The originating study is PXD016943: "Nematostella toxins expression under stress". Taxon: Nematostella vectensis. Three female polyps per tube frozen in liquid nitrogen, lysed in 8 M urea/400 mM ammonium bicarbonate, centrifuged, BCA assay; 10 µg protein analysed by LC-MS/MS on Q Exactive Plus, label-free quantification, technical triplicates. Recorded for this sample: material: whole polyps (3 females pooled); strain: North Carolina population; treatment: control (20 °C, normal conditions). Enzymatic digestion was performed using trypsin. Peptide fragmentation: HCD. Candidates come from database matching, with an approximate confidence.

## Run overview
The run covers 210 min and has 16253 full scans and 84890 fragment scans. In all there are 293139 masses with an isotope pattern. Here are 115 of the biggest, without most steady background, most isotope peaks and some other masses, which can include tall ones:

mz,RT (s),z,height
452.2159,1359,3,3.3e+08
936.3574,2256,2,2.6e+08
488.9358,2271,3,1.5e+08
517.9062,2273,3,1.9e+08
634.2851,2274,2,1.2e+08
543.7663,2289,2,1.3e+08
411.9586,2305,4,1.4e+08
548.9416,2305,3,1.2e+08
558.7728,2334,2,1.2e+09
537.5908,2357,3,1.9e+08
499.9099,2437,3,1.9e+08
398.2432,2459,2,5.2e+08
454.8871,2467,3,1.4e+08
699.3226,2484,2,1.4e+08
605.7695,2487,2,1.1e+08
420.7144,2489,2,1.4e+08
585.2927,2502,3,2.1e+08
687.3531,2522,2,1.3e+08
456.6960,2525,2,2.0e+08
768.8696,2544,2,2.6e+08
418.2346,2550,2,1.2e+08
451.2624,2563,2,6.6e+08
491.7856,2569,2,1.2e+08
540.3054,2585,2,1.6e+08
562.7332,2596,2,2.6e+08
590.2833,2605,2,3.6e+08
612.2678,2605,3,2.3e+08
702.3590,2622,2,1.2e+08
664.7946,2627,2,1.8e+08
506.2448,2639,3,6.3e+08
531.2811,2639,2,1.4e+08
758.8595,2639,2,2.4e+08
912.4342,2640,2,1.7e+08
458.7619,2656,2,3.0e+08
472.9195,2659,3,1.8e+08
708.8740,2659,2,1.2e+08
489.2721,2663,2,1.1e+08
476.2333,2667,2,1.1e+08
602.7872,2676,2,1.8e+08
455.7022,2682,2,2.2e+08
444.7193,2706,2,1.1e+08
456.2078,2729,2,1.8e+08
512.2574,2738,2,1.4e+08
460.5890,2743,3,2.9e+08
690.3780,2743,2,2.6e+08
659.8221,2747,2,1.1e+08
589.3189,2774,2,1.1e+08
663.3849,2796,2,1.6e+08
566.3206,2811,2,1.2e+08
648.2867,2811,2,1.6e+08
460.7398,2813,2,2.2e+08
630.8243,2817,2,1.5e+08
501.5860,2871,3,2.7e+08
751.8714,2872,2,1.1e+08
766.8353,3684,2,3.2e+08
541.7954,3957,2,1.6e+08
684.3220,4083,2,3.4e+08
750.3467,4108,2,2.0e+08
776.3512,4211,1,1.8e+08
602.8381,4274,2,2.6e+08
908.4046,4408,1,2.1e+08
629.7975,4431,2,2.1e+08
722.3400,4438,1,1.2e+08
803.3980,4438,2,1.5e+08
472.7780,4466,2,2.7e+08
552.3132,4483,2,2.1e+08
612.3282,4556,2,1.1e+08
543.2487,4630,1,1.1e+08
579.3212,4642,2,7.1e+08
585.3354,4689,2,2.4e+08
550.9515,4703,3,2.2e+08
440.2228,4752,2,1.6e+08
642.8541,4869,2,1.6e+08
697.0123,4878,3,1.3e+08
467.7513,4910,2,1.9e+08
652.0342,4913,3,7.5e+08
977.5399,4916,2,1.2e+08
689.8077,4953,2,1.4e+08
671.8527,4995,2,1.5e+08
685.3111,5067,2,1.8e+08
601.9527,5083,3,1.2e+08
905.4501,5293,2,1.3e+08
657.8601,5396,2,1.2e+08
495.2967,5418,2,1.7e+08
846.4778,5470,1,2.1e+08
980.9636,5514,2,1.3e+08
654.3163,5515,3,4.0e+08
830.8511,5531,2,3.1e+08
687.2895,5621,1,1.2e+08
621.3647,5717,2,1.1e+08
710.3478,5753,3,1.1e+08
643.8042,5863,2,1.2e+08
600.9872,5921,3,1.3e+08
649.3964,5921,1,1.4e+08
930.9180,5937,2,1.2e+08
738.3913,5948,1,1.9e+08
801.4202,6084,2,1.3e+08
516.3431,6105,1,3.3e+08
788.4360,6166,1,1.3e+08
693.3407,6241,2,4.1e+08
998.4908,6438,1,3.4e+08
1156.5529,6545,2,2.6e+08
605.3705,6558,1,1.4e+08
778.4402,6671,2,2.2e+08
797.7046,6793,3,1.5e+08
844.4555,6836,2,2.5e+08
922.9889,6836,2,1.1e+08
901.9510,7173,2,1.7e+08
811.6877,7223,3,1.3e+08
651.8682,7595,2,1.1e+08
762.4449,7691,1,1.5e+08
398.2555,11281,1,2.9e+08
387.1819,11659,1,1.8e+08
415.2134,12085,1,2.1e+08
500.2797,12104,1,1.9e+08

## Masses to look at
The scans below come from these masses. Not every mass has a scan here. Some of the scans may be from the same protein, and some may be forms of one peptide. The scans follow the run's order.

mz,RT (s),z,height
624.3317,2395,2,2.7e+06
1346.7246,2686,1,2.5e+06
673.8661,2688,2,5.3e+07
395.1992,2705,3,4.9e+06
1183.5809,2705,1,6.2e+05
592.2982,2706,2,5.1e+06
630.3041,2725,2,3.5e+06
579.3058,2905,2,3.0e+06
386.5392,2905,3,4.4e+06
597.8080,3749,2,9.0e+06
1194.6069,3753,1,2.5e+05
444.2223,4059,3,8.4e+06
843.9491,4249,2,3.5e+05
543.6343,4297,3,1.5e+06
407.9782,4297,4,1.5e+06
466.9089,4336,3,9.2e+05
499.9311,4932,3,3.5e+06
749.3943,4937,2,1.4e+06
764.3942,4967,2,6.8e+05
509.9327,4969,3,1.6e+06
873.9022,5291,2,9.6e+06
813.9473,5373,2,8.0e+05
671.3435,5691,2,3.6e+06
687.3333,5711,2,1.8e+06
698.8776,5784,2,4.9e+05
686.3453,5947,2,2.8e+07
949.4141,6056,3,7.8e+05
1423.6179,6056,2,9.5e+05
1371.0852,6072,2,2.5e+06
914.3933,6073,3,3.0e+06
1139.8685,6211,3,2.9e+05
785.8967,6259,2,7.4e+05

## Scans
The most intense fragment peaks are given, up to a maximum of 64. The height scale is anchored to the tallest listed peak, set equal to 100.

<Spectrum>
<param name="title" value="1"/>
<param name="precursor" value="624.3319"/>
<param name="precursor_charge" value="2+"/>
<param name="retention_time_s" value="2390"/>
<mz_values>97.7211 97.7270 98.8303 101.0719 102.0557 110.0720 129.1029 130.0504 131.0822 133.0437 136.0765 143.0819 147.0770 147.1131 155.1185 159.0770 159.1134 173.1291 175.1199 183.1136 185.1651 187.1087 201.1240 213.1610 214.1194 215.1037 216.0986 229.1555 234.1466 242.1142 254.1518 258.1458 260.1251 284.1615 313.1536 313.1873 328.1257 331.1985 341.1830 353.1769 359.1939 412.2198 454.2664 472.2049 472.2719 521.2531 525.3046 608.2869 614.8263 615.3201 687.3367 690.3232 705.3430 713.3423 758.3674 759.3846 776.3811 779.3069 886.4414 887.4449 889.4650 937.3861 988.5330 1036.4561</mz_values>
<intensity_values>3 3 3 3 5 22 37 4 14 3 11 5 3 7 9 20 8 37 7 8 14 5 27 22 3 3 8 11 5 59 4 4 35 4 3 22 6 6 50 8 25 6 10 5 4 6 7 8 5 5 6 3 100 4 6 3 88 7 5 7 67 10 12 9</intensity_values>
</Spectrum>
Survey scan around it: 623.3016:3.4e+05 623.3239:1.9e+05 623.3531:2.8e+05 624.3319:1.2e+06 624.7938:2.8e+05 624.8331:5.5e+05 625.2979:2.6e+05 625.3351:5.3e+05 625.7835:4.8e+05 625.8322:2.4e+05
Proposed peptides: {"SATVIAPSGTESK": "99%"}
From: Calponin-homology (CH) domain-containing protein (NEMVEDRAFT_v1g239614, A7RNL3)
Peak labels:
- 147.1131: y1
- 234.1466: y2
- 521.2531: y5
- 608.2869: y6
- 705.3430: y7
- 353.1769: y7 2+
- 776.3811: y8
- 889.4650: y9
- 988.5330: y10
- 159.0770: b2
- 260.1251: b3
- 359.1939: b4
- 129.1029: y1-H2O
- 687.3367: y7-H2O
- 758.3674: y8-H2O
- 242.1142: b3-H2O
- 341.1830: b4-H2O
- 454.2664: b5-H2O
- 525.3046: b6-H2O
- 131.0822: a2
- 331.1985: a4
- 615.3201: p-H2O 2+
- 173.1291: TV-CO internal
- 183.1136: TV-H2O internal
- 185.1651: VI-CO internal
- 201.1240: TV internal
- 213.1610: VI internal
- 313.1536: APSG internal
- 472.2049: PSGTE internal
- 102.0557: immonium E

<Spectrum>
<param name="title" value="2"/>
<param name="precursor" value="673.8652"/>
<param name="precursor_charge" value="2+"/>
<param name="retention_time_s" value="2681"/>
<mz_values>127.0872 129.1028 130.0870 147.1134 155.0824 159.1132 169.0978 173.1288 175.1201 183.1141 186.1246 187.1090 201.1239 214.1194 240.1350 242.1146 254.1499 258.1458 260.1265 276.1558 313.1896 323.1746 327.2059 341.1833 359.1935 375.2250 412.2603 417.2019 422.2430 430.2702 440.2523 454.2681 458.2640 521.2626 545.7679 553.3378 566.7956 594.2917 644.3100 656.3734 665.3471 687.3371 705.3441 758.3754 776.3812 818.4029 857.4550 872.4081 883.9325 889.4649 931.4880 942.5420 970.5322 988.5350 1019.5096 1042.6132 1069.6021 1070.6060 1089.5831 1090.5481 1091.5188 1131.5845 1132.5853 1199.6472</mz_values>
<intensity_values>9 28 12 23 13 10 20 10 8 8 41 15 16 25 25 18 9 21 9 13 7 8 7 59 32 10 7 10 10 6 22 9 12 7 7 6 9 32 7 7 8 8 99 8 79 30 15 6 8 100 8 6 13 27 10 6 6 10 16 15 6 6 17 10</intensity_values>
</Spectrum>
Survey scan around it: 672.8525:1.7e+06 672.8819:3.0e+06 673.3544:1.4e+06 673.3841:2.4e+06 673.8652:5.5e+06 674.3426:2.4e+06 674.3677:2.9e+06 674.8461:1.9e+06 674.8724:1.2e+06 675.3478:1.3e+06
Compared with scan 1, this peptide measures about 99.07 Da heavier. Recurring here: scan 1's y1, y5, y7, y8, y9 and y10. Shifted by that mass: scan 1's b2 to 258.1458 (b3 here), b3 to 359.1935 (b4 here), b4 to 458.2640 (b5 here).
Proposed peptides: {"VSATVIAPSGTESK": "99%"}
From: Calponin-homology (CH) domain-containing protein (NEMVEDRAFT_v1g239614, A7RNL3)
Peak labels:
- 147.1134: y1
- 521.2626: y5
- 705.3441: y7
- 776.3812: y8
- 889.4649: y9
- 988.5350: y10
- 1089.5831: y11
- 187.1090: b2
- 258.1458: b3
- 359.1935: b4
- 458.2640: b5
- 129.1028: y1-H2O
- 130.0870: y1-NH3
- 687.3371: y7-H2O
- 758.3754: y8-H2O
- 970.5322: y10-H2O
- 169.0978: b2-H2O
- 240.1350: b3-H2O
- 341.1833: b4-H2O
- 440.2523: b5-H2O
- 553.3378: b6-H2O
- 159.1132: a2
- 430.2702: a5
- 665.3471: p-NH3 2+
- 173.1288: TV-CO internal
- 183.1141: TV-H2O internal
- 201.1239: TV internal
- 242.1146: PSG internal
- 260.1265: SAT internal

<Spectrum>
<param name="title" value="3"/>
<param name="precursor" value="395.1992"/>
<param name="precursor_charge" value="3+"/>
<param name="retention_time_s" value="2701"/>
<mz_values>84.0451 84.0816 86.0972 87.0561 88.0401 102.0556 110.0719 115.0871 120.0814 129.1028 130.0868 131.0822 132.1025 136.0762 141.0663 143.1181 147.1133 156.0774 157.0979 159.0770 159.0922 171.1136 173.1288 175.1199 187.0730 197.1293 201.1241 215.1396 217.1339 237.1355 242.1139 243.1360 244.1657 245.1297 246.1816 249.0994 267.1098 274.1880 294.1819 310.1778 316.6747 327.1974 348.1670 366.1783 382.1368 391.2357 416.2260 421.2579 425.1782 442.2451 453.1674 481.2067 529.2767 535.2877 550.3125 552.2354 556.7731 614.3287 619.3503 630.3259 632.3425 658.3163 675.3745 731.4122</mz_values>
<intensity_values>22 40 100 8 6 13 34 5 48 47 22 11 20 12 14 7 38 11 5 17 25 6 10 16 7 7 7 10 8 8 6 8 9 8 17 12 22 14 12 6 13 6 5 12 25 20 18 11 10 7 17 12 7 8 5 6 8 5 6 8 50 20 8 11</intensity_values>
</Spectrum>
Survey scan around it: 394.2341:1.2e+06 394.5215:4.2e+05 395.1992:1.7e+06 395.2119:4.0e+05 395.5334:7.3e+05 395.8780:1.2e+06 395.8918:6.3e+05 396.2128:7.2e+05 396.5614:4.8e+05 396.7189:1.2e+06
Proposed peptides: {"ADEHVPGSPFK": "99%"}
From: Calponin-homology (CH) domain-containing protein (NEMVEDRAFT_v1g239614, A7RNL3)
Peak labels:
- 147.1133: y1
- 294.1819: y2
- 391.2357: y3
- 535.2877: y5
- 632.3425: y6
- 316.6747: y6 2+
- 731.4122: y7
- 556.7731: y10 2+
- 187.0730: b2
- 129.1028: y1-H2O
- 130.0868: y1-NH3
- 614.3287: y6-H2O
- 159.0770: a2
- 242.1139: PGS internal
- 348.1670: EHV-H2O internal
- 366.1783: EHV internal
- 382.1368: DEH internal
- 481.2067: DEHV internal
- 84.0451: immonium E-H2O
- 84.0816: immonium K-NH3
- 88.0401: immonium D
- 102.0556: immonium E
- 110.0719: immonium H
- 120.0814: immonium F

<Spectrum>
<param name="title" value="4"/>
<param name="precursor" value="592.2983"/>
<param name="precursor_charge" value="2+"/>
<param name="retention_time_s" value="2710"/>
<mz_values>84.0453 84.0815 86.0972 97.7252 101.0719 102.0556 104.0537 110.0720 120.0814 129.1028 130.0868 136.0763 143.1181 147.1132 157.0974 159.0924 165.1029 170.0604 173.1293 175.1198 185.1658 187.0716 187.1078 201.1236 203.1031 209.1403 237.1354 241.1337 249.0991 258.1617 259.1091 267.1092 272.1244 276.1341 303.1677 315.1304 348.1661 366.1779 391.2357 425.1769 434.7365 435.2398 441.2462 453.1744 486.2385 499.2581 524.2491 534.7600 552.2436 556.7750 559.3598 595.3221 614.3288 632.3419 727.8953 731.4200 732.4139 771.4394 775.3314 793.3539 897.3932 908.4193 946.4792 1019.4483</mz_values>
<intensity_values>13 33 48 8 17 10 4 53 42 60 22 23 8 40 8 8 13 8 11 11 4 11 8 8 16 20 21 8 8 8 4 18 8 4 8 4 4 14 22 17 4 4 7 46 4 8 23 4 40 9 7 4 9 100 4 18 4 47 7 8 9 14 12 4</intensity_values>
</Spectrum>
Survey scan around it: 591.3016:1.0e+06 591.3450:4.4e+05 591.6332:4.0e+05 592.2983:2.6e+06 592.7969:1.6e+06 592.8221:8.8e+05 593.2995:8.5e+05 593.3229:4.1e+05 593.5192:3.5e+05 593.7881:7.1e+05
Same neutral mass as scan 3, at another charge and at about the same time. Shared peaks include scan 3's b2, y1, y3, y6, y7 and y10 2+.
Proposed peptides: {"ADEHVPGSPFK": "99%"}
From: Calponin-homology (CH) domain-containing protein (NEMVEDRAFT_v1g239614, A7RNL3)
Peak labels:
- 147.1132: y1
- 391.2357: y3
- 632.3419: y6
- 731.4200: y7
- 434.7365: y8 2+
- 499.2581: y9 2+
- 556.7750: y10 2+
- 187.0716: b2
- 453.1744: b4
- 552.2436: b5
- 793.3539: b8
- 129.1028: y1-H2O
- 130.0868: y1-NH3
- 614.3288: y6-H2O
- 775.3314: b8-H2O
- 425.1769: a4
- 524.2491: a5
- 209.1403: HV-CO internal
- 237.1354: HV internal
- 249.0991: EH-H2O internal
- 267.1092: EH internal
- 348.1661: EHV-H2O internal
- 366.1779: EHV internal
- 486.2385: PGSPF internal
- 84.0453: immonium E-H2O
- 84.0815: immonium K-NH3
- 102.0556: immonium E
- 110.0720: immonium H
- 120.0814: immonium F
- 435.2398: y8 2+ iso1

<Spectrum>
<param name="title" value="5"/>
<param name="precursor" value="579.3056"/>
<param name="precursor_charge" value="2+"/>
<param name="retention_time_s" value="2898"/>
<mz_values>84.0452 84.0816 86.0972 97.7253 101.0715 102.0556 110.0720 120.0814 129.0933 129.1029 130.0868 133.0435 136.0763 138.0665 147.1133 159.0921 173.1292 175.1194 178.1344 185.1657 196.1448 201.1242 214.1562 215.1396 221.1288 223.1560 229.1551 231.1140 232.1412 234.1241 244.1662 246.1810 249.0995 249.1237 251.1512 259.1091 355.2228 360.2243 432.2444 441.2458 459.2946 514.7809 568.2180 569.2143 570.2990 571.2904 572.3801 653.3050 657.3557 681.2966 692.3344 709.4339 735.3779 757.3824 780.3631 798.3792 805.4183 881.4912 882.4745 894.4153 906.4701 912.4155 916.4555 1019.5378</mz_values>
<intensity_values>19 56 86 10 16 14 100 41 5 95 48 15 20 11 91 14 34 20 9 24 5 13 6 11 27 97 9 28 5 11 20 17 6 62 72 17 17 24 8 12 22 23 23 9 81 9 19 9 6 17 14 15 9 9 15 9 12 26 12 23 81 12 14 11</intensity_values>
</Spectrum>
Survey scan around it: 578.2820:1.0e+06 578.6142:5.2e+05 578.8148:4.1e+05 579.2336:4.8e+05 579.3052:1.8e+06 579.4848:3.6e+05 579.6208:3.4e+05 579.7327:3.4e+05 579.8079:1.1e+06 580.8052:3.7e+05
Proposed peptides: {"EFGDHLVNVK": "99%"}
From: Calponin-homology (CH) domain-containing protein (NEMVEDRAFT_v1g239614, A7RNL3)
Peak labels:
- 147.1133: y1
- 246.1810: y2
- 360.2243: y3
- 459.2946: y4
- 572.3801: y5
- 709.4339: y6
- 355.2228: y6 2+
- 881.4912: y8
- 441.2458: y8 2+
- 514.7809: y9 2+
- 798.3792: b7
- 912.4155: b8
- 129.1029: y1-H2O
- 130.0868: y1-NH3
- 229.1551: y2-NH3
- 432.2444: y8-H2O 2+
- 259.1091: b2-H2O
- 568.2180: b5-H2O
- 681.2966: b6-H2O
- 780.3631: b7-H2O
- 894.4153: b8-H2O
- 102.0556: a1
- 249.1237: a2
- 570.2990: p-H2O 2+
- 223.1560: HL-CO internal
- 251.1512: HL internal
- 84.0452: immonium E-H2O
- 84.0816: immonium K-NH3
- 86.0972: immonium L/I
- 110.0720: immonium H
- 120.0814: immonium F

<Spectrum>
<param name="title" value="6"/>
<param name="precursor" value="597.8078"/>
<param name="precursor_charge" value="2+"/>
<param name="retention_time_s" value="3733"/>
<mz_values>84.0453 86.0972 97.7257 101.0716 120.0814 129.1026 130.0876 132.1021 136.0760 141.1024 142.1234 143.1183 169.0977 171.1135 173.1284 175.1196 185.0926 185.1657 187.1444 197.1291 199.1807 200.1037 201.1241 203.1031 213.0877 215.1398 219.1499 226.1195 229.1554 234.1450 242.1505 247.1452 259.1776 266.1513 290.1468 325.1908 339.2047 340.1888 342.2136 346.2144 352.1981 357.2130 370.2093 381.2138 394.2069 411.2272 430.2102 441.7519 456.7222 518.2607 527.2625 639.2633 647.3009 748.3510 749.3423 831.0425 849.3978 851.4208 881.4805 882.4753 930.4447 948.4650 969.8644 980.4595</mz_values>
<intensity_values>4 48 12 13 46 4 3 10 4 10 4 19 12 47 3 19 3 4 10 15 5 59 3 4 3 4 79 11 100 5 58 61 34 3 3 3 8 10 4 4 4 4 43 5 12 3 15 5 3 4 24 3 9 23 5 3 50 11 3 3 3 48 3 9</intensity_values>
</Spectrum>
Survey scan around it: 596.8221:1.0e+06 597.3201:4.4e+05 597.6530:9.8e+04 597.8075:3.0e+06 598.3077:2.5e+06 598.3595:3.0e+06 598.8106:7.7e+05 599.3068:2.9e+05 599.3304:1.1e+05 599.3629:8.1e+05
Proposed peptides: {"VFVTTEVEDR": "99%"}
From: Calponin-homology (CH) domain-containing protein (NEMVEDRAFT_v1g239614, A7RNL3)
Peak labels:
- 175.1196: y1
- 290.1468: y2
- 518.2607: y4
- 647.3009: y5
- 748.3510: y6
- 849.3978: y7
- 948.4650: y8
- 247.1452: b2
- 346.2144: b3
- 219.1499: a2
- 84.0453: immonium E-H2O
- 120.0814: immonium F

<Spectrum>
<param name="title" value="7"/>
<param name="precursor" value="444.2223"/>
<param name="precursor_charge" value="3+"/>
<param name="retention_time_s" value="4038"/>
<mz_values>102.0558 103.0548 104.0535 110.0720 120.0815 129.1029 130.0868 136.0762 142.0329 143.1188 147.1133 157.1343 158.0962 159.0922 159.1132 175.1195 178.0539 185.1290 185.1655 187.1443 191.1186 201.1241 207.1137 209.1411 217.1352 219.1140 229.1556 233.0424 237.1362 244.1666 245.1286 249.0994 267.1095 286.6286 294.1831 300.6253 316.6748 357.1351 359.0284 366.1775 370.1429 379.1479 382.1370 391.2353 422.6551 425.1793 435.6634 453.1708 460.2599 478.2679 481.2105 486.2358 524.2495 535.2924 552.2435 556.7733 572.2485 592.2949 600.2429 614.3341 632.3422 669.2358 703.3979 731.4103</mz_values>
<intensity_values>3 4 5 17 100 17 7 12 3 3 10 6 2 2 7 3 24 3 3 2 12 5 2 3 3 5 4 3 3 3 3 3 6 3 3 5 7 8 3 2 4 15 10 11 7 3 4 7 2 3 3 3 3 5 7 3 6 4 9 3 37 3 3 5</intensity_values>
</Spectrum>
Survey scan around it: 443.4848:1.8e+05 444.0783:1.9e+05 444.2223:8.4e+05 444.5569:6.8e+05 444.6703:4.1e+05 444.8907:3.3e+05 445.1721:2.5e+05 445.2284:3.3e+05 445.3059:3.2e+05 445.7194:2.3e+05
Against scan 4, the neutral mass is about 147.06 Da heavier. Shared peaks include that scan's y1, y3, y6, y7 and y10 2+. Moved by the same mass: that scan's b4 to 600.2429 (b5 here).
Proposed peptides: {"FADEHVPGSPFK": "99%"}
From: Calponin-homology (CH) domain-containing protein (NEMVEDRAFT_v1g239614, A7RNL3)
Peak labels:
- 147.1133: y1
- 294.1831: y2
- 391.2353: y3
- 478.2679: y4
- 535.2924: y5
- 632.3422: y6
- 316.6748: y6 2+
- 731.4103: y7
- 556.7733: y10 2+
- 592.2949: y11 2+
- 219.1140: b2
- 600.2429: b5
- 300.6253: b5 2+
- 129.1029: y1-H2O
- 130.0868: y1-NH3
- 460.2599: y4-H2O
- 614.3341: y6-H2O
- 191.1186: a2
- 572.2485: a5
- 209.1411: HV-CO internal
- 217.1352: PF-CO internal
- 237.1362: HV internal
- 245.1286: PF internal
- 249.0994: EH-H2O internal
- 267.1095: EH internal
- 366.1775: EHV internal
- 382.1370: DEH internal
- 453.1708: ADEH internal
- 486.2358: PGSPF internal
- 102.0558: immonium E
- 110.0720: immonium H
- 120.0815: immonium F

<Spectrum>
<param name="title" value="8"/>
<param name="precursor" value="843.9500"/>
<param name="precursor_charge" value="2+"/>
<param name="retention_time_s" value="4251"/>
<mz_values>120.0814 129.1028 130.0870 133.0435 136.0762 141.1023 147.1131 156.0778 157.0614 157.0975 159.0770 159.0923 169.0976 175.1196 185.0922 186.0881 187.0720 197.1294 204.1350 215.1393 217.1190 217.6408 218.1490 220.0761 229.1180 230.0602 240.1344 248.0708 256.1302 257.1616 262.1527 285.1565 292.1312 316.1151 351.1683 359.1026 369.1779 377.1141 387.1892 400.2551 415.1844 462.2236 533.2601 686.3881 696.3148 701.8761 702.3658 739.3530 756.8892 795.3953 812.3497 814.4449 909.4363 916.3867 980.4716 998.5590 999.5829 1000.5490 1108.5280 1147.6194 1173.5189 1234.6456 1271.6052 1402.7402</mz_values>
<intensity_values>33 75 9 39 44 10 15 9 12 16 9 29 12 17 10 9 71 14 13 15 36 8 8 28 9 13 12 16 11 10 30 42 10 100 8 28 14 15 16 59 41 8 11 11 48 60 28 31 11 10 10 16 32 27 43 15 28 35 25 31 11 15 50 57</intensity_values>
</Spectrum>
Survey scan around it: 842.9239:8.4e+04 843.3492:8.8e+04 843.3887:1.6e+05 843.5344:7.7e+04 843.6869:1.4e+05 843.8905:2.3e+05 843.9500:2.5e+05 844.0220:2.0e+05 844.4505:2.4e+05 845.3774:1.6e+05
Proposed peptides: {"VGQPASFSVQTNAPVGK": "99%"}
From: Calponin-homology (CH) domain-containing protein (NEMVEDRAFT_v1g239614, A7RNL3)
Peak labels:
- 147.1131: y1
- 204.1350: y2
- 400.2551: y4
- 686.3881: y7
- 814.4449: y8
- 1000.5490: y10
- 1147.6194: y11
- 1234.6456: y12
- 1402.7402: y14
- 701.8761: y14 2+
- 157.0975: b2
- 285.1565: b3
- 130.0870: y1-NH3
- 756.8892: y15-H2O 2+
- 129.1028: a2
- 257.1616: a3
- 256.1302: PAS internal
- 120.0814: immonium F

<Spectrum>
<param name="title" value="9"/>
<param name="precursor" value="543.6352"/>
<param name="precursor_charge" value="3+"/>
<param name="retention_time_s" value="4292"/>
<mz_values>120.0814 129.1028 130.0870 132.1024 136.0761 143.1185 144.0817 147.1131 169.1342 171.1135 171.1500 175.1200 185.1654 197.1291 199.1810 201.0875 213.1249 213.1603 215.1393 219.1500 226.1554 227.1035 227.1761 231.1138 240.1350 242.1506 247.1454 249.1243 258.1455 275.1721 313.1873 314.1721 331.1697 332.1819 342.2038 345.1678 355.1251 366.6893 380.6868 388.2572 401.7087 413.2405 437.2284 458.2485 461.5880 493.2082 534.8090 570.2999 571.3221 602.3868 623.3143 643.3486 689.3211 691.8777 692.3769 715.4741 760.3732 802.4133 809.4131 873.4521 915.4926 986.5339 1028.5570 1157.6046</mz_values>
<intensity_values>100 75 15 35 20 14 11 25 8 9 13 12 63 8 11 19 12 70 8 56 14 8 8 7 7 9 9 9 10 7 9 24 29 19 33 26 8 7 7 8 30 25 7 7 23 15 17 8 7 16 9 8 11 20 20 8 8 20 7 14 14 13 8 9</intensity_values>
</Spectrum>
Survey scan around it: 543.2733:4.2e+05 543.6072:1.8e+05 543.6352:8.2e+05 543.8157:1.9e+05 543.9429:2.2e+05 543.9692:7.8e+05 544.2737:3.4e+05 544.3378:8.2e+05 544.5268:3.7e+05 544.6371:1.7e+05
Proposed peptides: {"FVPKEFGDHLVNVK": "90%"}
From: Calponin-homology (CH) domain-containing protein (NEMVEDRAFT_v1g239614, A7RNL3)
Peak labels:
- 147.1131: y1
- 1028.5570: y9
- 1157.6046: y10
- 643.3486: y11 2+
- 691.8777: y12 2+
- 461.5880: y12 3+
- 247.1454: b2
- 129.1028: y1-H2O
- 130.0870: y1-NH3
- 570.2999: y10-H2O 2+
- 219.1500: a2
- 313.1873: VNV internal
- 120.0814: immonium F
- 692.3769: y12 2+ iso1

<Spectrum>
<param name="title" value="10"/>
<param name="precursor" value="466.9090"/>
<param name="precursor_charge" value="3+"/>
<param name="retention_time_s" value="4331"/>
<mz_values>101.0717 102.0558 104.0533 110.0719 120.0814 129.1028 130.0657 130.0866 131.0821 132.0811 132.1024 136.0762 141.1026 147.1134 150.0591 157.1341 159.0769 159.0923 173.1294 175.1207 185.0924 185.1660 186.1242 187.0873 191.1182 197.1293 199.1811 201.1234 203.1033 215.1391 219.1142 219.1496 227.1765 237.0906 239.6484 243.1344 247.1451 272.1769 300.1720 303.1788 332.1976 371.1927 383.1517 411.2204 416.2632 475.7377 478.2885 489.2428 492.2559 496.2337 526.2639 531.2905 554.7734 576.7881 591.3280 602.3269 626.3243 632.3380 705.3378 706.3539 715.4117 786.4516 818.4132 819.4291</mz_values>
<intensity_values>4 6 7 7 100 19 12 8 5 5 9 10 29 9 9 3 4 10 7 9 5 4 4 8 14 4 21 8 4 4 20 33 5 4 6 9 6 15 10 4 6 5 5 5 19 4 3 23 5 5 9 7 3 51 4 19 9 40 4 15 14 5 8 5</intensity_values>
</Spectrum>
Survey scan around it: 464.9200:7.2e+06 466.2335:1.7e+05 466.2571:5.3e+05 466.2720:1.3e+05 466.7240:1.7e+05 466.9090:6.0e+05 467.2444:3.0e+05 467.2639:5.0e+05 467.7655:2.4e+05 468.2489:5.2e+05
Proposed peptides: {"FVTTEVEDRFR": "99%"}
From: Calponin-homology (CH) domain-containing protein (NEMVEDRAFT_v1g239614, A7RNL3)
Peak labels:
- 175.1207: y1
- 478.2885: y3
- 239.6484: y3 2+
- 411.2204: y6 2+
- 475.7377: y7 2+
- 526.2639: y8 2+
- 576.7881: y9 2+
- 626.3243: y10 2+
- 247.1451: b2
- 705.3378: y5-NH3
- 219.1496: a2
- 102.0558: immonium E
- 120.0814: immonium F

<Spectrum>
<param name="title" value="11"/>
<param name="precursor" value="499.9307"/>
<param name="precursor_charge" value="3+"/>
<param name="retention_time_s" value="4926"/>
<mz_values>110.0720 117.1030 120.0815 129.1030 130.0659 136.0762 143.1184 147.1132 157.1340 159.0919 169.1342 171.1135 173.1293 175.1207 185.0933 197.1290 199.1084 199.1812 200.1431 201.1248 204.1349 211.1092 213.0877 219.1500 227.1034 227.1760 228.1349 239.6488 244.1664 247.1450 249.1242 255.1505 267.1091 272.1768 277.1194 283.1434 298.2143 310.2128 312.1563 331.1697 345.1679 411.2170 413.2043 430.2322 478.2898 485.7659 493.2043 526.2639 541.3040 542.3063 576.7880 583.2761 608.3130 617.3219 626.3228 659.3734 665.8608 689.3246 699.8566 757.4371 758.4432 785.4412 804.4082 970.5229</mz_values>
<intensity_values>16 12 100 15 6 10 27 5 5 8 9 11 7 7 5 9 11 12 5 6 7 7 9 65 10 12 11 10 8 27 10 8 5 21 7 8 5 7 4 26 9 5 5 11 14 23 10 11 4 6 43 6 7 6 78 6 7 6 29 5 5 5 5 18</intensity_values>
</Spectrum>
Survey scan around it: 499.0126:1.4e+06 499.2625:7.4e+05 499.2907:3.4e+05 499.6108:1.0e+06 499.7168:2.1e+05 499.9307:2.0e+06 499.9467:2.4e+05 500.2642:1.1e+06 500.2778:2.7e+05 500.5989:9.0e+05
Against scan 10, this peptide measures about 99.07 Da heavier. The peaks in common include that scan's y1, y3, y3 2+, y6 2+, y8 2+, y9 2+ and y10 2+.
Proposed peptides: {"VFVTTEVEDRFR": "99%"}
From: Calponin-homology (CH) domain-containing protein (NEMVEDRAFT_v1g239614, A7RNL3)
Peak labels:
- 175.1207: y1
- 478.2898: y3
- 239.6488: y3 2+
- 411.2170: y6 2+
- 526.2639: y8 2+
- 576.7880: y9 2+
- 626.3228: y10 2+
- 699.8566: y11 2+
- 247.1450: b2
- 804.4082: y6-NH3
- 617.3219: y10-H2O 2+
- 219.1500: a2
- 173.1293: VT-CO internal
- 201.1248: VT internal
- 120.0815: immonium F

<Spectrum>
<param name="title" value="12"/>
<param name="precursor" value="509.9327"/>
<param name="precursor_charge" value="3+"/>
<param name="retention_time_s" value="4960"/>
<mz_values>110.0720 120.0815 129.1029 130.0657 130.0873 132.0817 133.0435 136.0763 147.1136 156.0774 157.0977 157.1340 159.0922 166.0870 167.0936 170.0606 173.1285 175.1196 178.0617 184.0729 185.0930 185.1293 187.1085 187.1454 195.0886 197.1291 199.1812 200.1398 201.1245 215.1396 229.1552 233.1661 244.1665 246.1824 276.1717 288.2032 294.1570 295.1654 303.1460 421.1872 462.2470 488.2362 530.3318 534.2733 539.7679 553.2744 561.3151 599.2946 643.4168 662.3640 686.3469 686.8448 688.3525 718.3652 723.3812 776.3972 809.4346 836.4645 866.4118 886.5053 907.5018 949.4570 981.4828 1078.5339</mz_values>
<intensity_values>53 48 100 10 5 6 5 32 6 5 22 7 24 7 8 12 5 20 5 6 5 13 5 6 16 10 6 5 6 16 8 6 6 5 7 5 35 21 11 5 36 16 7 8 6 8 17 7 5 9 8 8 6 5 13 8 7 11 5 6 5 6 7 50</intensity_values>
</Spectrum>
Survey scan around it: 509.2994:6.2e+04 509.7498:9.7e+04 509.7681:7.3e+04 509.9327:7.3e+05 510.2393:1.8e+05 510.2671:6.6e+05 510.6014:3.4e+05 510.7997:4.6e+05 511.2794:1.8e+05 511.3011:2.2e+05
Proposed peptides: {"GVVGHPGDFTVWTR": "99%"}
From: Calponin-homology (CH) domain-containing protein (NEMVEDRAFT_v1g239614, A7RNL3)
Peak labels:
- 175.1196: y1
- 462.2470: y3
- 561.3151: y4
- 662.3640: y5
- 809.4346: y6
- 981.4828: y8
- 1078.5339: y9
- 539.7679: y9 2+
- 686.3469: y12 2+
- 157.0977: b2
- 866.4118: b9
- 599.2946: y10-H2O 2+
- 949.4570: b10-H2O
- 129.1029: a2
- 167.0936: GH-CO internal
- 173.1285: TV-CO internal
- 195.0886: GH internal
- 201.1245: TV internal
- 294.1570: VGH internal
- 534.2733: FTVW internal
- 110.0720: immonium H
- 120.0815: immonium F
- 159.0922: immonium W
- 686.8448: y12 2+ iso1
Probably co-isolated: IALGLGTYGR/2 at m/z 510.80, with b2 185.1293, y5 553.2744, y7 723.3812, y8 836.4645, y9 907.5018

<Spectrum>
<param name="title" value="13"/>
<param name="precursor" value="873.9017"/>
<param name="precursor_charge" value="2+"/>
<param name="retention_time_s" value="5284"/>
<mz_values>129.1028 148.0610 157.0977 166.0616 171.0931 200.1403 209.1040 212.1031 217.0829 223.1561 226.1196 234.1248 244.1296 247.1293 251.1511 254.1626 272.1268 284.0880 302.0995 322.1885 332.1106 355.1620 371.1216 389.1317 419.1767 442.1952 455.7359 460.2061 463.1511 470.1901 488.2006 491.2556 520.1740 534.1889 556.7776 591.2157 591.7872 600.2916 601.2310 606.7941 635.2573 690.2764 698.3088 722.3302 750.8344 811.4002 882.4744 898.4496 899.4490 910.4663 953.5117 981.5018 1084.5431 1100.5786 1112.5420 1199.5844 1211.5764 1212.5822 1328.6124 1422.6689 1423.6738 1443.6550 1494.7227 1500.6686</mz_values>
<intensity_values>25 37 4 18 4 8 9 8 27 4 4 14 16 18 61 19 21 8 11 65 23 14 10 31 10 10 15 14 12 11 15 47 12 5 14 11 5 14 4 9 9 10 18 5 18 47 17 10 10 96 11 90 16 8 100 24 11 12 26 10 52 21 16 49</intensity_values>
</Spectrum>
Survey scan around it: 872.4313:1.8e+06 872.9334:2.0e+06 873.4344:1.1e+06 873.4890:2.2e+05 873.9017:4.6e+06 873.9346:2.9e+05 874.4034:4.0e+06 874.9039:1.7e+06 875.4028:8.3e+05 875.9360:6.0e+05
Proposed peptides: {"RPGEEEIVAMSEDGVE": "99%"}
From: Calponin-homology (CH) domain-containing protein (NEMVEDRAFT_v1g239614, A7RNL3)
Peak labels:
- 148.0610: y1
- 247.1293: y2
- 419.1767: y4
- 635.2573: y6
- 254.1626: b2
- 698.3088: b6
- 811.4002: b7
- 910.4663: b8
- 455.7359: b8 2+
- 981.5018: b9
- 491.2556: b9 2+
- 1112.5420: b10
- 556.7776: b10 2+
- 1199.5844: b11
- 600.2916: b11 2+
- 1328.6124: b12
- 1443.6550: b13
- 722.3302: b13 2+
- 1500.6686: b14
- 750.8344: b14 2+
- 591.7872: b11-NH3 2+
- 882.4744: a8
- 953.5117: a9
- 1084.5431: a10
- 129.1028: GV-CO internal
- 157.0977: GV internal
- 217.0829: SE internal
- 272.1268: DGV internal
- 284.0880: EDG-H2O internal
- 302.0995: EDG internal
- 332.1106: SED internal
- 389.1317: SEDG internal
- 463.1511: MSED internal

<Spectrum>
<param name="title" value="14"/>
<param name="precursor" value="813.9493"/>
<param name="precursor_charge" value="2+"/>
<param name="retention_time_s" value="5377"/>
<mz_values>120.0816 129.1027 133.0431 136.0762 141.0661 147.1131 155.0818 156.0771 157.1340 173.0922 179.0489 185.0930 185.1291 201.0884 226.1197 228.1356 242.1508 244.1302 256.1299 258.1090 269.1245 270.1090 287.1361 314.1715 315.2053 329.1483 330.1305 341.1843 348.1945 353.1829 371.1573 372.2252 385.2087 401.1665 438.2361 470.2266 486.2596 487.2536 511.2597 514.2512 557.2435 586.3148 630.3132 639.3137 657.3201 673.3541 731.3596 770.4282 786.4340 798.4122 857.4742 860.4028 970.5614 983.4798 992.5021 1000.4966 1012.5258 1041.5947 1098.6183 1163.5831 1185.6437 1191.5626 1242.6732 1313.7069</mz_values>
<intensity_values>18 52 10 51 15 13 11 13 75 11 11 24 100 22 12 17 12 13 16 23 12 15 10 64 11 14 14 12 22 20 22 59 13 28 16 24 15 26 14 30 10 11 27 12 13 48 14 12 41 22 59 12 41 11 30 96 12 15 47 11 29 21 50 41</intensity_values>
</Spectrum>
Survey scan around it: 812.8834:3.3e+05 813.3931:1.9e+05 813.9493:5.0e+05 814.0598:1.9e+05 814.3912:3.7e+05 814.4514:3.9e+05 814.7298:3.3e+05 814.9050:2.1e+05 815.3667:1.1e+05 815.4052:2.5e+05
Proposed peptides: {"ALEAGSGALALSVDGPAK": "99%"}
From: Calponin-homology (CH) domain-containing protein (NEMVEDRAFT_v1g239614, A7RNL3)
Peak labels:
- 147.1131: y1
- 315.2053: y3
- 372.2252: y4
- 487.2536: y5
- 586.3148: y6
- 673.3541: y7
- 786.4340: y8
- 857.4742: y9
- 970.5614: y10
- 1041.5947: y11
- 1098.6183: y12
- 1185.6437: y13
- 1242.6732: y14
- 1313.7069: y15
- 185.1291: b2
- 314.1715: b3
- 385.2087: b4
- 657.3201: b8
- 129.1027: y1-H2O
- 470.2266: y5-NH3
- 639.3137: b8-H2O
- 157.1340: a2
- 155.0818: GP internal
- 173.0922: EA-CO internal
- 201.0884: EA internal
- 226.1197: GPA internal
- 242.1508: GAL internal
- 258.1090: EAG internal
- 270.1090: DGP internal

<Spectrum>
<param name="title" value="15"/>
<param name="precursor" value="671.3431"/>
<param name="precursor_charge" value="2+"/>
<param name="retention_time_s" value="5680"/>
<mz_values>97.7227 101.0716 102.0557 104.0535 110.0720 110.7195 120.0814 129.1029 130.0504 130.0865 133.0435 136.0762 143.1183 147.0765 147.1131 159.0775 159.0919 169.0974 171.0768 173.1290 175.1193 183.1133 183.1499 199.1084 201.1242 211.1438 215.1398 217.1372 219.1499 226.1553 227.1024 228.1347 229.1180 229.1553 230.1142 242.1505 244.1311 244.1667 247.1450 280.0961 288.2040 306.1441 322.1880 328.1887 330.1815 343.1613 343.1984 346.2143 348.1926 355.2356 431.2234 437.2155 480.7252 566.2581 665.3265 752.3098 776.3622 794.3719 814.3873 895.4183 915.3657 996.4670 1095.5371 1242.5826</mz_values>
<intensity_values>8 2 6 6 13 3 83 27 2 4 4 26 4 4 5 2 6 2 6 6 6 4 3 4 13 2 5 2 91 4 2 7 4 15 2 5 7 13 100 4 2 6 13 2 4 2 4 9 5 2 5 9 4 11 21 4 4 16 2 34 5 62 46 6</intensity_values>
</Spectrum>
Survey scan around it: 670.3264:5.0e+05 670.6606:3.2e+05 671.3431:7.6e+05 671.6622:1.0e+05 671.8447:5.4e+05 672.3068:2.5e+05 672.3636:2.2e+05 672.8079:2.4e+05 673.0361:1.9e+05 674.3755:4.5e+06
Against scan 6, this peptide measures about 147.07 Da heavier. Recurring here: scan 6's b2 and b3. Shifted by that mass: that scan's y1 to 322.1880 (y2 here), y2 to 437.2155 (y3 here), y4 to 665.3265 (y5 here), y5 to 794.3719 (y6 here), y6 to 895.4183 (y7 here).
Proposed peptides: {"VFVTTEVEDRF": "99%"}
From: Calponin-homology (CH) domain-containing protein (NEMVEDRAFT_v1g239614, A7RNL3)
Peak labels:
- 322.1880: y2
- 437.2155: y3
- 566.2581: y4
- 665.3265: y5
- 794.3719: y6
- 895.4183: y7
- 996.4670: y8
- 1095.5371: y9
- 247.1450: b2
- 346.2143: b3
- 776.3622: y6-H2O
- 219.1499: a2
- 173.1290: VT-CO internal
- 183.1133: VT-H2O internal
- 201.1242: VT internal
- 229.1180: EV internal
- 330.1815: FVT-H2O internal
- 348.1926: FVT internal
- 102.0557: immonium E
- 120.0814: immonium F

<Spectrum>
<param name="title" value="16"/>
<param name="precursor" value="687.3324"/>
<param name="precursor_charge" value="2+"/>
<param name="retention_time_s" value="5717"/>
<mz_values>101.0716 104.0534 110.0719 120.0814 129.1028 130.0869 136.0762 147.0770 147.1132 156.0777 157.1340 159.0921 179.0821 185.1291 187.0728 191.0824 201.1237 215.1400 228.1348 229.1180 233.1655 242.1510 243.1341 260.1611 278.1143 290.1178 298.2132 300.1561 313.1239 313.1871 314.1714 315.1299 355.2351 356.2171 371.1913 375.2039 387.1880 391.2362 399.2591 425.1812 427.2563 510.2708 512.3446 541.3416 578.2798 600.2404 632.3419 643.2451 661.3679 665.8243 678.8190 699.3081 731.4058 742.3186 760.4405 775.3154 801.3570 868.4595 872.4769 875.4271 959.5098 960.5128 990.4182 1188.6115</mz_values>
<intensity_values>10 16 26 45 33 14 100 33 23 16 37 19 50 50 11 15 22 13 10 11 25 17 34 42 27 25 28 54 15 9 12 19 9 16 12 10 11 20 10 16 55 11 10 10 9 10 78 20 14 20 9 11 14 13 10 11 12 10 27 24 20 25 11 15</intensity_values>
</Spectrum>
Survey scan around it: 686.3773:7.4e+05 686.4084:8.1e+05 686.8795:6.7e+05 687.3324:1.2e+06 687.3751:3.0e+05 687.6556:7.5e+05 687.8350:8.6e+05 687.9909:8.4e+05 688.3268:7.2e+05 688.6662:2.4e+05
Relative to scan 7, this peptide measures about 43.01 Da heavier. The peaks in common include scan 7's y1, y3, y6 and y7. Moved by the same mass: scan 7's b5 to 643.2451.
Proposed peptides: {"[Carbamyl]-FADEHVPGSPFK": "85%"}
From: Calponin-homology (CH) domain-containing protein (NEMVEDRAFT_v1g239614, A7RNL3)
Peak labels:
- 147.1132: y1
- 391.2362: y3
- 632.3419: y6
- 731.4058: y7
- 868.4595: y8
- 191.0824: b1
- 643.2451: b5
- 742.3186: b6
- 129.1028: y1-H2O
- 130.0869: y1-NH3
- 678.8190: p-NH3 2+
- 110.0719: immonium H
- 120.0814: immonium F

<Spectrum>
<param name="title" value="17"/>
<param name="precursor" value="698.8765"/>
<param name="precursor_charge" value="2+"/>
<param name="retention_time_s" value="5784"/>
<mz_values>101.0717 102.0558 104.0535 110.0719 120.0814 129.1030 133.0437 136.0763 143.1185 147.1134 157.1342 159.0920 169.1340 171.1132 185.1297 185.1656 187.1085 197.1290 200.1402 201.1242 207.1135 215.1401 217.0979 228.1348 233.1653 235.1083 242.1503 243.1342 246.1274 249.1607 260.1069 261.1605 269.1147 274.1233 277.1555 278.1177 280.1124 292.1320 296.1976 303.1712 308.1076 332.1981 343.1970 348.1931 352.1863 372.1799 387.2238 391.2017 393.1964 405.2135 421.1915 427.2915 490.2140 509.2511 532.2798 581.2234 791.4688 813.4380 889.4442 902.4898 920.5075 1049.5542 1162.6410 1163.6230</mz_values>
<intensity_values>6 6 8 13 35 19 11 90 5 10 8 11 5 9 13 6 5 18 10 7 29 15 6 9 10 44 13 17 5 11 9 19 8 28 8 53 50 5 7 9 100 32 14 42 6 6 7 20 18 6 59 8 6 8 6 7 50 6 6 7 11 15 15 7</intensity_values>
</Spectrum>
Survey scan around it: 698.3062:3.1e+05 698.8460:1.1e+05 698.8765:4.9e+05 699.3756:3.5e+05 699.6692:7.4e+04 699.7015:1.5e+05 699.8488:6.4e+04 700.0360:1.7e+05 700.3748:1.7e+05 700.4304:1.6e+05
Proposed peptides: {"YALEEPGTYILK": "85%"}
From: Calponin-homology (CH) domain-containing protein (NEMVEDRAFT_v1g239614, A7RNL3)
Peak labels:
- 147.1134: y1
- 791.4688: y7
- 920.5075: y8
- 1049.5542: y9
- 1162.6410: y10
- 235.1083: b2
- 348.1931: b3
- 129.1030: y1-H2O
- 217.0979: b2-H2O
- 207.1135: a2
- 372.1799: LEE internal
- 532.2798: PGTYI internal
- 102.0558: immonium E
- 136.0763: immonium Y

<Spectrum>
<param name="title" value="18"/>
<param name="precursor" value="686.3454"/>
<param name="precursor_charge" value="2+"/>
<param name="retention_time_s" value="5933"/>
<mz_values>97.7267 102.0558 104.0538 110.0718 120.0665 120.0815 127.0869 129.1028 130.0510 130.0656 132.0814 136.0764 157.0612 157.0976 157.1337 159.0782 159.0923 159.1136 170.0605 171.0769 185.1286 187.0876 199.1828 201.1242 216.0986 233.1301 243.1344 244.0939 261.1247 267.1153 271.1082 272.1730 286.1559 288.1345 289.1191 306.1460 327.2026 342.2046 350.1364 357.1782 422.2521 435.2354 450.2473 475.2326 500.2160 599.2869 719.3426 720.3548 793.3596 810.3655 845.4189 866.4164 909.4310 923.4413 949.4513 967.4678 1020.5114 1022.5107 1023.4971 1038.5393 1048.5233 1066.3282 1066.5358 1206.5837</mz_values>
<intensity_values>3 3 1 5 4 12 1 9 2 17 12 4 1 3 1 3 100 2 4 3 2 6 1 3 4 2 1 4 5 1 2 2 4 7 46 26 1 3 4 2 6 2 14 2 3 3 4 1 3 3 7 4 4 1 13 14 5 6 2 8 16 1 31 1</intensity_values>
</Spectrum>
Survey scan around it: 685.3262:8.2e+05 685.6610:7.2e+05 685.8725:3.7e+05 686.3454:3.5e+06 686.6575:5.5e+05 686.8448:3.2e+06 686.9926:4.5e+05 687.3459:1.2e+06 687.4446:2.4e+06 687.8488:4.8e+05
Against scan 12, this peptide measures about 156.10 Da lighter. Shared peaks include scan 12's b2 and b9. Shifted by that mass: scan 12's y3 to 306.1460 (y2 here).
Proposed peptides: {"GVVGHPGDFTVWT": "99%"}
From: Calponin-homology (CH) domain-containing protein (NEMVEDRAFT_v1g239614, A7RNL3)
Peak labels:
- 120.0665: y1
- 306.1460: y2
- 157.0976: b2
- 450.2473: b5
- 719.3426: b8
- 866.4164: b9
- 967.4678: b10
- 1066.5358: b11
- 102.0558: y1-H2O
- 288.1345: y2-H2O
- 599.2869: y11-H2O 2+
- 949.4513: b10-H2O
- 475.2326: b10-H2O 2+
- 1048.5233: b11-H2O
- 129.1028: a2
- 422.2521: a5
- 1038.5393: a11
- 201.1242: TV internal
- 286.1559: VW internal
- 110.0718: immonium H
- 120.0815: immonium F
- 159.0923: immonium W

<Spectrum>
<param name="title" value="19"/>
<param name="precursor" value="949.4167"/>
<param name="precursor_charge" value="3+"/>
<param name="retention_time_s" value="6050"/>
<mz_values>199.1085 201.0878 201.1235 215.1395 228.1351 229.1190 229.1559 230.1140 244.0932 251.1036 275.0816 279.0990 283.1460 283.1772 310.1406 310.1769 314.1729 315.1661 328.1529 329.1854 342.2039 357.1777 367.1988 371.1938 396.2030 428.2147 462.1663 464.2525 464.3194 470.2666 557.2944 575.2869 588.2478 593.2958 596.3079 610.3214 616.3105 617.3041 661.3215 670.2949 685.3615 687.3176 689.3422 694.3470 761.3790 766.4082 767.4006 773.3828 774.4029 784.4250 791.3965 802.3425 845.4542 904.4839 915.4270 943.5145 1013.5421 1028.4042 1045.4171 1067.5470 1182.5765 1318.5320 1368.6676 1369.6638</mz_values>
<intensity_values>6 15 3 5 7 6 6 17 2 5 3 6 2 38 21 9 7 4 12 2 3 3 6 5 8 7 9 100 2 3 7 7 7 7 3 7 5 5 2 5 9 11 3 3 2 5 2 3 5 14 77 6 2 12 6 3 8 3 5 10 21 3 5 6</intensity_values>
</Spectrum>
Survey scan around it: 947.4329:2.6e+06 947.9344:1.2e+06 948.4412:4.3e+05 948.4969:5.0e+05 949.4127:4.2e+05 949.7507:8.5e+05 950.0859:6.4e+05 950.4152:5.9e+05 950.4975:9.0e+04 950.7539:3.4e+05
Proposed peptides: {"AEINC[Carbamidomethyl]VDNEDGTC[Carbamidomethyl]SVDYLPTEPGKY": "99%"}
From: Calponin-homology (CH) domain-containing protein (NEMVEDRAFT_v1g239614, A7RNL3)
Peak labels:
- 310.1769: y2
- 367.1988: y3
- 464.2525: y4
- 593.2958: y5
- 694.3470: y6
- 791.3965: y7
- 396.2030: y7 2+
- 904.4839: y8
- 1067.5470: y9
- 1182.5765: y10
- 1368.6676: y12
- 201.0878: b2
- 314.1729: b3
- 428.2147: b4
- 588.2478: b5
- 687.3176: b6
- 802.3425: b7
- 1318.5320: b12
- 575.2869: y5-H2O
- 773.3828: y7-H2O
- 670.2949: b6-NH3
- 1028.4042: b9-NH3
- 199.1085: PT internal
- 228.1351: IN internal
- 244.0932: NE internal
- 251.1036: DY-CO internal
- 275.0816: NC[Carbamidomethyl] internal
- 279.0990: DY internal
- 283.1772: PGK internal
- 310.1406: PTE-H2O internal
- 328.1529: PTE internal
- 357.1777: EIN internal
- 462.1663: C[Carbamidomethyl]SVD internal
- 610.3214: PTEPGK internal
- 1369.6638: y12 iso1

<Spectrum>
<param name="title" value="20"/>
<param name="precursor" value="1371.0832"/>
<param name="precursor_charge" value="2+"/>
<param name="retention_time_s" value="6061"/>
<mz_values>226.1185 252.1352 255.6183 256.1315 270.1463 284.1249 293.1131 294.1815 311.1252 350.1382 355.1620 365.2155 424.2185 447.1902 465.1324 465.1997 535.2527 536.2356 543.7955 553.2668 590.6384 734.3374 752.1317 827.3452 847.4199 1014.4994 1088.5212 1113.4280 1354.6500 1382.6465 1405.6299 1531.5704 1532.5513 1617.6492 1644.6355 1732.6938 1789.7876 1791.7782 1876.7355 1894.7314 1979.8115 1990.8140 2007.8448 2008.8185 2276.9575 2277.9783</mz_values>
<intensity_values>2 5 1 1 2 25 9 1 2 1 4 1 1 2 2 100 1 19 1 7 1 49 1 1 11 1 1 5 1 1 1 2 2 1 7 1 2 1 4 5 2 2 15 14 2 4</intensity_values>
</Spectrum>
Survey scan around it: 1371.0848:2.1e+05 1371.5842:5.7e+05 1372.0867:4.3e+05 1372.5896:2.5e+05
Proposed peptides: {"AEITC[Carbamidomethyl]HDNGDGSC[Carbamidomethyl]NISYLPTAPGEY": "90%"}
From: Calponin-homology (CH) domain-containing protein (NEMVEDRAFT_v1g239614, A7RNL3)
Peak labels:
- 311.1252: y2
- 465.1997: y4
- 536.2356: y5
- 734.3374: y7
- 847.4199: y8
- 827.3452: b7
- 1113.4280: b10
- 1531.5704: b14
- 1644.6355: b15
- 1894.7314: b17
- 2007.8448: b18
- 2276.9575: b21
- 293.1131: y2-H2O
- 350.1382: y3-H2O
- 447.1902: y4-H2O
- 1876.7355: b17-H2O
- 1990.8140: b18-NH3
- 226.1185: APG internal
- 252.1352: PTA-H2O internal
- 270.1463: PTA internal
- 284.1249: PGE internal
- 355.1620: APGE internal
- 424.2185: PTAPG internal
- 553.2668: PTAPGE internal
- 2277.9783: b21 iso1

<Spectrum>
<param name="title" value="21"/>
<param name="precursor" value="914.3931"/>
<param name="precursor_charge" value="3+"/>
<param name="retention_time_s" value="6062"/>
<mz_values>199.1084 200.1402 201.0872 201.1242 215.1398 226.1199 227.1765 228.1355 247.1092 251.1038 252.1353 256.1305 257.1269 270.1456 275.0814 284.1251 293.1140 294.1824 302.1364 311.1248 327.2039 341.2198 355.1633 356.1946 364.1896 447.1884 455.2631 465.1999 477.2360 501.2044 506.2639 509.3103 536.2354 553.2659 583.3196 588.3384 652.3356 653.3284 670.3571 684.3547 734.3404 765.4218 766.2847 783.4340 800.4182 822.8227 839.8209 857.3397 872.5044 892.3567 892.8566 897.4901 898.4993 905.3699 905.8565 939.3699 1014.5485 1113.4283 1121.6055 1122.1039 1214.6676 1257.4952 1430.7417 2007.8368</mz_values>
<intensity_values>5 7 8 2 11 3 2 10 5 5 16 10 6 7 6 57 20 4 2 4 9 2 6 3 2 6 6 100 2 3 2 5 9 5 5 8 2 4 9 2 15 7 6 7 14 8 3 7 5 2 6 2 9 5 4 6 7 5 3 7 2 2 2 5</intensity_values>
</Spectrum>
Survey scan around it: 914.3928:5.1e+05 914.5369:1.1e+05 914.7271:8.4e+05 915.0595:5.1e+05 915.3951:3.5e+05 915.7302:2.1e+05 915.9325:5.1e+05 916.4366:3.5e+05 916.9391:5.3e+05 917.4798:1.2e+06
Same neutral mass as scan 20, in a different charge state and at about the same time. Shared peaks include scan 20's b10, b18, y2, y4, y5 and y7.
Proposed peptides: {"AEITC[Carbamidomethyl]HDNGDGSC[Carbamidomethyl]NISYLPTAPGEY": "85%"}
From: Calponin-homology (CH) domain-containing protein (NEMVEDRAFT_v1g239614, A7RNL3)
Peak labels:
- 311.1248: y2
- 465.1999: y4
- 536.2354: y5
- 734.3404: y7
- 201.0872: b2
- 1113.4283: b10
- 1257.4952: b12
- 766.2847: b14 2+
- 822.8227: b15 2+
- 2007.8368: b18
- 293.1140: y2-H2O
- 447.1884: y4-H2O
- 857.3397: b16-H2O 2+
- 939.3699: b17-NH3 2+
- 226.1199: APG internal
- 252.1353: PTA-H2O internal
- 270.1456: PTA internal
- 284.1251: PGE internal
- 355.1633: APGE internal
- 364.1896: ISY internal
- 553.2659: PTAPGE internal

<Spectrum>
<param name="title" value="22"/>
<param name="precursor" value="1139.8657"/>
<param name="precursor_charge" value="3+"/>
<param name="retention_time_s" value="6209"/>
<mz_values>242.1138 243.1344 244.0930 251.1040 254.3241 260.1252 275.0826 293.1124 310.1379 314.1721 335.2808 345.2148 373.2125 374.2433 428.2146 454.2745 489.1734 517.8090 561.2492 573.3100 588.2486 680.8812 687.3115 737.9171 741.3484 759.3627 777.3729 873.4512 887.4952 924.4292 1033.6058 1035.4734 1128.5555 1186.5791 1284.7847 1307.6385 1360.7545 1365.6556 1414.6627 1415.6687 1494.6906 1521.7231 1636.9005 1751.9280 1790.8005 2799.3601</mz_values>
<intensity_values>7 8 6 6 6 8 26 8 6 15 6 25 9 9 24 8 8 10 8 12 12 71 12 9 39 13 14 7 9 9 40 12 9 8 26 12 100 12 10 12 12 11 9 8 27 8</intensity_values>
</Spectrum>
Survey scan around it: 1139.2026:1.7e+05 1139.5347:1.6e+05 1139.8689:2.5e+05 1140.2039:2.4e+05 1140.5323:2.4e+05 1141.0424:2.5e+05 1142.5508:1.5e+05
Proposed peptides: {"AEINC[Carbamidomethyl]VDNEDGTC[Carbamidomethyl]SVDYLPTEPGKYTINIK at M+2": "85%"}
From: Calponin-homology (CH) domain-containing protein (NEMVEDRAFT_v1g239614, A7RNL3)
Peak labels:
- 374.2433: y3
- 1033.6058: y9
- 1360.7545: y12
- 680.8812: y12 2+
- 1636.9005: y14
- 1751.9280: y15
- 1128.5555: y20 2+
- 1307.6385: y23 2+
- 1414.6627: y25 2+
- 1494.6906: y26 2+
- 314.1721: b3
- 428.2146: b4
- 588.2486: b5
- 687.3115: b6
- 573.3100: y10-NH3 2+
- 243.1344: EI internal
- 244.0930: NE internal
- 275.0826: NC[Carbamidomethyl] internal

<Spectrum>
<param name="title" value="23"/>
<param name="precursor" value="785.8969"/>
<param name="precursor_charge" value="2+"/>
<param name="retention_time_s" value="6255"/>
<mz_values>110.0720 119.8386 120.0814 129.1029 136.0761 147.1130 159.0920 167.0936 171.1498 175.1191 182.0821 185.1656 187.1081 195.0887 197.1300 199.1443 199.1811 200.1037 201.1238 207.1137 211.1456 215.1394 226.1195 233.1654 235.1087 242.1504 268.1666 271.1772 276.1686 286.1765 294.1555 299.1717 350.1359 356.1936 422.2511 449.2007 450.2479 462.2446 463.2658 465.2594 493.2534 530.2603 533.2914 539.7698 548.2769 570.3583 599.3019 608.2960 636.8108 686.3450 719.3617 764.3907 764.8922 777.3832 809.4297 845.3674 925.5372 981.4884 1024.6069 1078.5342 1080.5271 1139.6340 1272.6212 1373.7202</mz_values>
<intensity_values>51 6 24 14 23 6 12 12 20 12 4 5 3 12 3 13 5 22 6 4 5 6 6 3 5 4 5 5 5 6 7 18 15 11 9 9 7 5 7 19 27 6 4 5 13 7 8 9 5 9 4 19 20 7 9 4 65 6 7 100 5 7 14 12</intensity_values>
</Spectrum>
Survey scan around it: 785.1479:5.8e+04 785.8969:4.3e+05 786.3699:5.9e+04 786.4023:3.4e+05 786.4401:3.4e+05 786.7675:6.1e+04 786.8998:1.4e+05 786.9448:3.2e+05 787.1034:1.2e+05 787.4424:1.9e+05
Compared with scan 12, the neutral mass is about 43.00 Da heavier. Recurring here: that scan's y1, y3, y6, y8, y9, y9 2+ and y12 2+. Shifted by that mass: scan 12's b2 to 200.1037.
Proposed peptides: {"[Carbamyl]-GVVGHPGDFTVWTR": "85%"}
From: Calponin-homology (CH) domain-containing protein (NEMVEDRAFT_v1g239614, A7RNL3)
Peak labels:
- 175.1191: y1
- 276.1686: y2
- 462.2446: y3
- 809.4297: y6
- 981.4884: y8
- 1078.5342: y9
- 539.7698: y9 2+
- 608.2960: y10 2+
- 1272.6212: y11
- 636.8108: y11 2+
- 686.3450: y12 2+
- 200.1037: b2
- 299.1717: b3
- 356.1936: b4
- 493.2534: b5
- 271.1772: a3
- 465.2594: a5
- 777.3832: p-NH3 2+
- 167.0936: GH-CO internal
- 171.1498: VV-CO internal
- 195.0887: GH internal
- 199.1443: VV internal
- 201.1238: TV internal
- 294.1555: VGH internal
- 110.0720: immonium H
- 120.0814: immonium F
- 159.0920: immonium W

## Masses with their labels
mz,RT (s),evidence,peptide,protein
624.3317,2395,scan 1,SATVIAPSGTESK,Calponin-homology (CH) domain-containing protein (A7RNL3)
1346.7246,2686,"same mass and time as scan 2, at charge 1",VSATVIAPSGTESK,Calponin-homology (CH) domain-containing protein (A7RNL3)
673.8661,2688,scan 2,VSATVIAPSGTESK,Calponin-homology (CH) domain-containing protein (A7RNL3)
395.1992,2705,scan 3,ADEHVPGSPFK,Calponin-homology (CH) domain-containing protein (A7RNL3)
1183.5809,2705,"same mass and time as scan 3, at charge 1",ADEHVPGSPFK,Calponin-homology (CH) domain-containing protein (A7RNL3)
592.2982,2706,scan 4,ADEHVPGSPFK,Calponin-homology (CH) domain-containing protein (A7RNL3)
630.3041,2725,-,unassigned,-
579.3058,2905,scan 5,EFGDHLVNVK,Calponin-homology (CH) domain-containing protein (A7RNL3)
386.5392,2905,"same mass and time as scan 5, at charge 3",EFGDHLVNVK,Calponin-homology (CH) domain-containing protein (A7RNL3)
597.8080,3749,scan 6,VFVTTEVEDR,Calponin-homology (CH) domain-containing protein (A7RNL3)
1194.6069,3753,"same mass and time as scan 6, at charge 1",VFVTTEVEDR,Calponin-homology (CH) domain-containing protein (A7RNL3)
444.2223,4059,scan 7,FADEHVPGSPFK,Calponin-homology (CH) domain-containing protein (A7RNL3)
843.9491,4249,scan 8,VGQPASFSVQTNAPVGK,Calponin-homology (CH) domain-containing protein (A7RNL3)
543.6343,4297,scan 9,FVPKEFGDHLVNVK,Calponin-homology (CH) domain-containing protein (A7RNL3)
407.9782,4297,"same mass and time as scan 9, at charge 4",FVPKEFGDHLVNVK,Calponin-homology (CH) domain-containing protein (A7RNL3)
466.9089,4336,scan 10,FVTTEVEDRFR,Calponin-homology (CH) domain-containing protein (A7RNL3)
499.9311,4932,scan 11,VFVTTEVEDRFR,Calponin-homology (CH) domain-containing protein (A7RNL3)
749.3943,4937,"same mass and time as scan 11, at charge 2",VFVTTEVEDRFR,Calponin-homology (CH) domain-containing protein (A7RNL3)
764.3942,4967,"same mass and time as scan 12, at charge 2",GVVGHPGDFTVWTR,Calponin-homology (CH) domain-containing protein (A7RNL3)
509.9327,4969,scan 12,GVVGHPGDFTVWTR,Calponin-homology (CH) domain-containing protein (A7RNL3)
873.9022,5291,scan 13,RPGEEEIVAMSEDGVE,Calponin-homology (CH) domain-containing protein (A7RNL3)
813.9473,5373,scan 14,ALEAGSGALALSVDGPAK,Calponin-homology (CH) domain-containing protein (A7RNL3)
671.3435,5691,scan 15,VFVTTEVEDRF,Calponin-homology (CH) domain-containing protein (A7RNL3)
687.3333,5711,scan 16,[Carbamyl]-FADEHVPGSPFK,Calponin-homology (CH) domain-containing protein (A7RNL3)
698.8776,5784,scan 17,YALEEPGTYILK,Calponin-homology (CH) domain-containing protein (A7RNL3)
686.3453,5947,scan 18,GVVGHPGDFTVWT,Calponin-homology (CH) domain-containing protein (A7RNL3)
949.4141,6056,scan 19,AEINC[Carbamidomethyl]VDNEDGTC[Carbamidomethyl]SVDYLPTEPGKY,Calponin-homology (CH) domain-containing protein (A7RNL3)
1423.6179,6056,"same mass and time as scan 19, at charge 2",AEINC[Carbamidomethyl]VDNEDGTC[Carbamidomethyl]SVDYLPTEPGKY,Calponin-homology (CH) domain-containing protein (A7RNL3)
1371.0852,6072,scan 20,AEITC[Carbamidomethyl]HDNGDGSC[Carbamidomethyl]NISYLPTAPGEY,Calponin-homology (CH) domain-containing protein (A7RNL3)
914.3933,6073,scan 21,AEITC[Carbamidomethyl]HDNGDGSC[Carbamidomethyl]NISYLPTAPGEY,Calponin-homology (CH) domain-containing protein (A7RNL3)
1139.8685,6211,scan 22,AEINC[Carbamidomethyl]VDNEDGTC[Carbamidomethyl]SVDYLPTEPGKYTINIK at M+2,Calponin-homology (CH) domain-containing protein (A7RNL3)
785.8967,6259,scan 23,[Carbamyl]-GVVGHPGDFTVWTR,Calponin-homology (CH) domain-containing protein (A7RNL3)

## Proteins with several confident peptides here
- Scans 1, 2, 3, 4, 5, 6, 7, 8, 9, 10, 11, 12, 13, 14, 15, 16, 17, 18, 19, 20, 21, 22 and 23: 19 peptides of Calponin-homology (CH) domain-containing protein (NEMVEDRAFT_v1g239614, A7RNL3). These scans cover residues 2823-2864, 2869-2884, 3000-3013, 3030-3054, 3072-3083, 3097-3127, 3142-3155, 3202-3219 and 3339-3350 of its 3367 residues.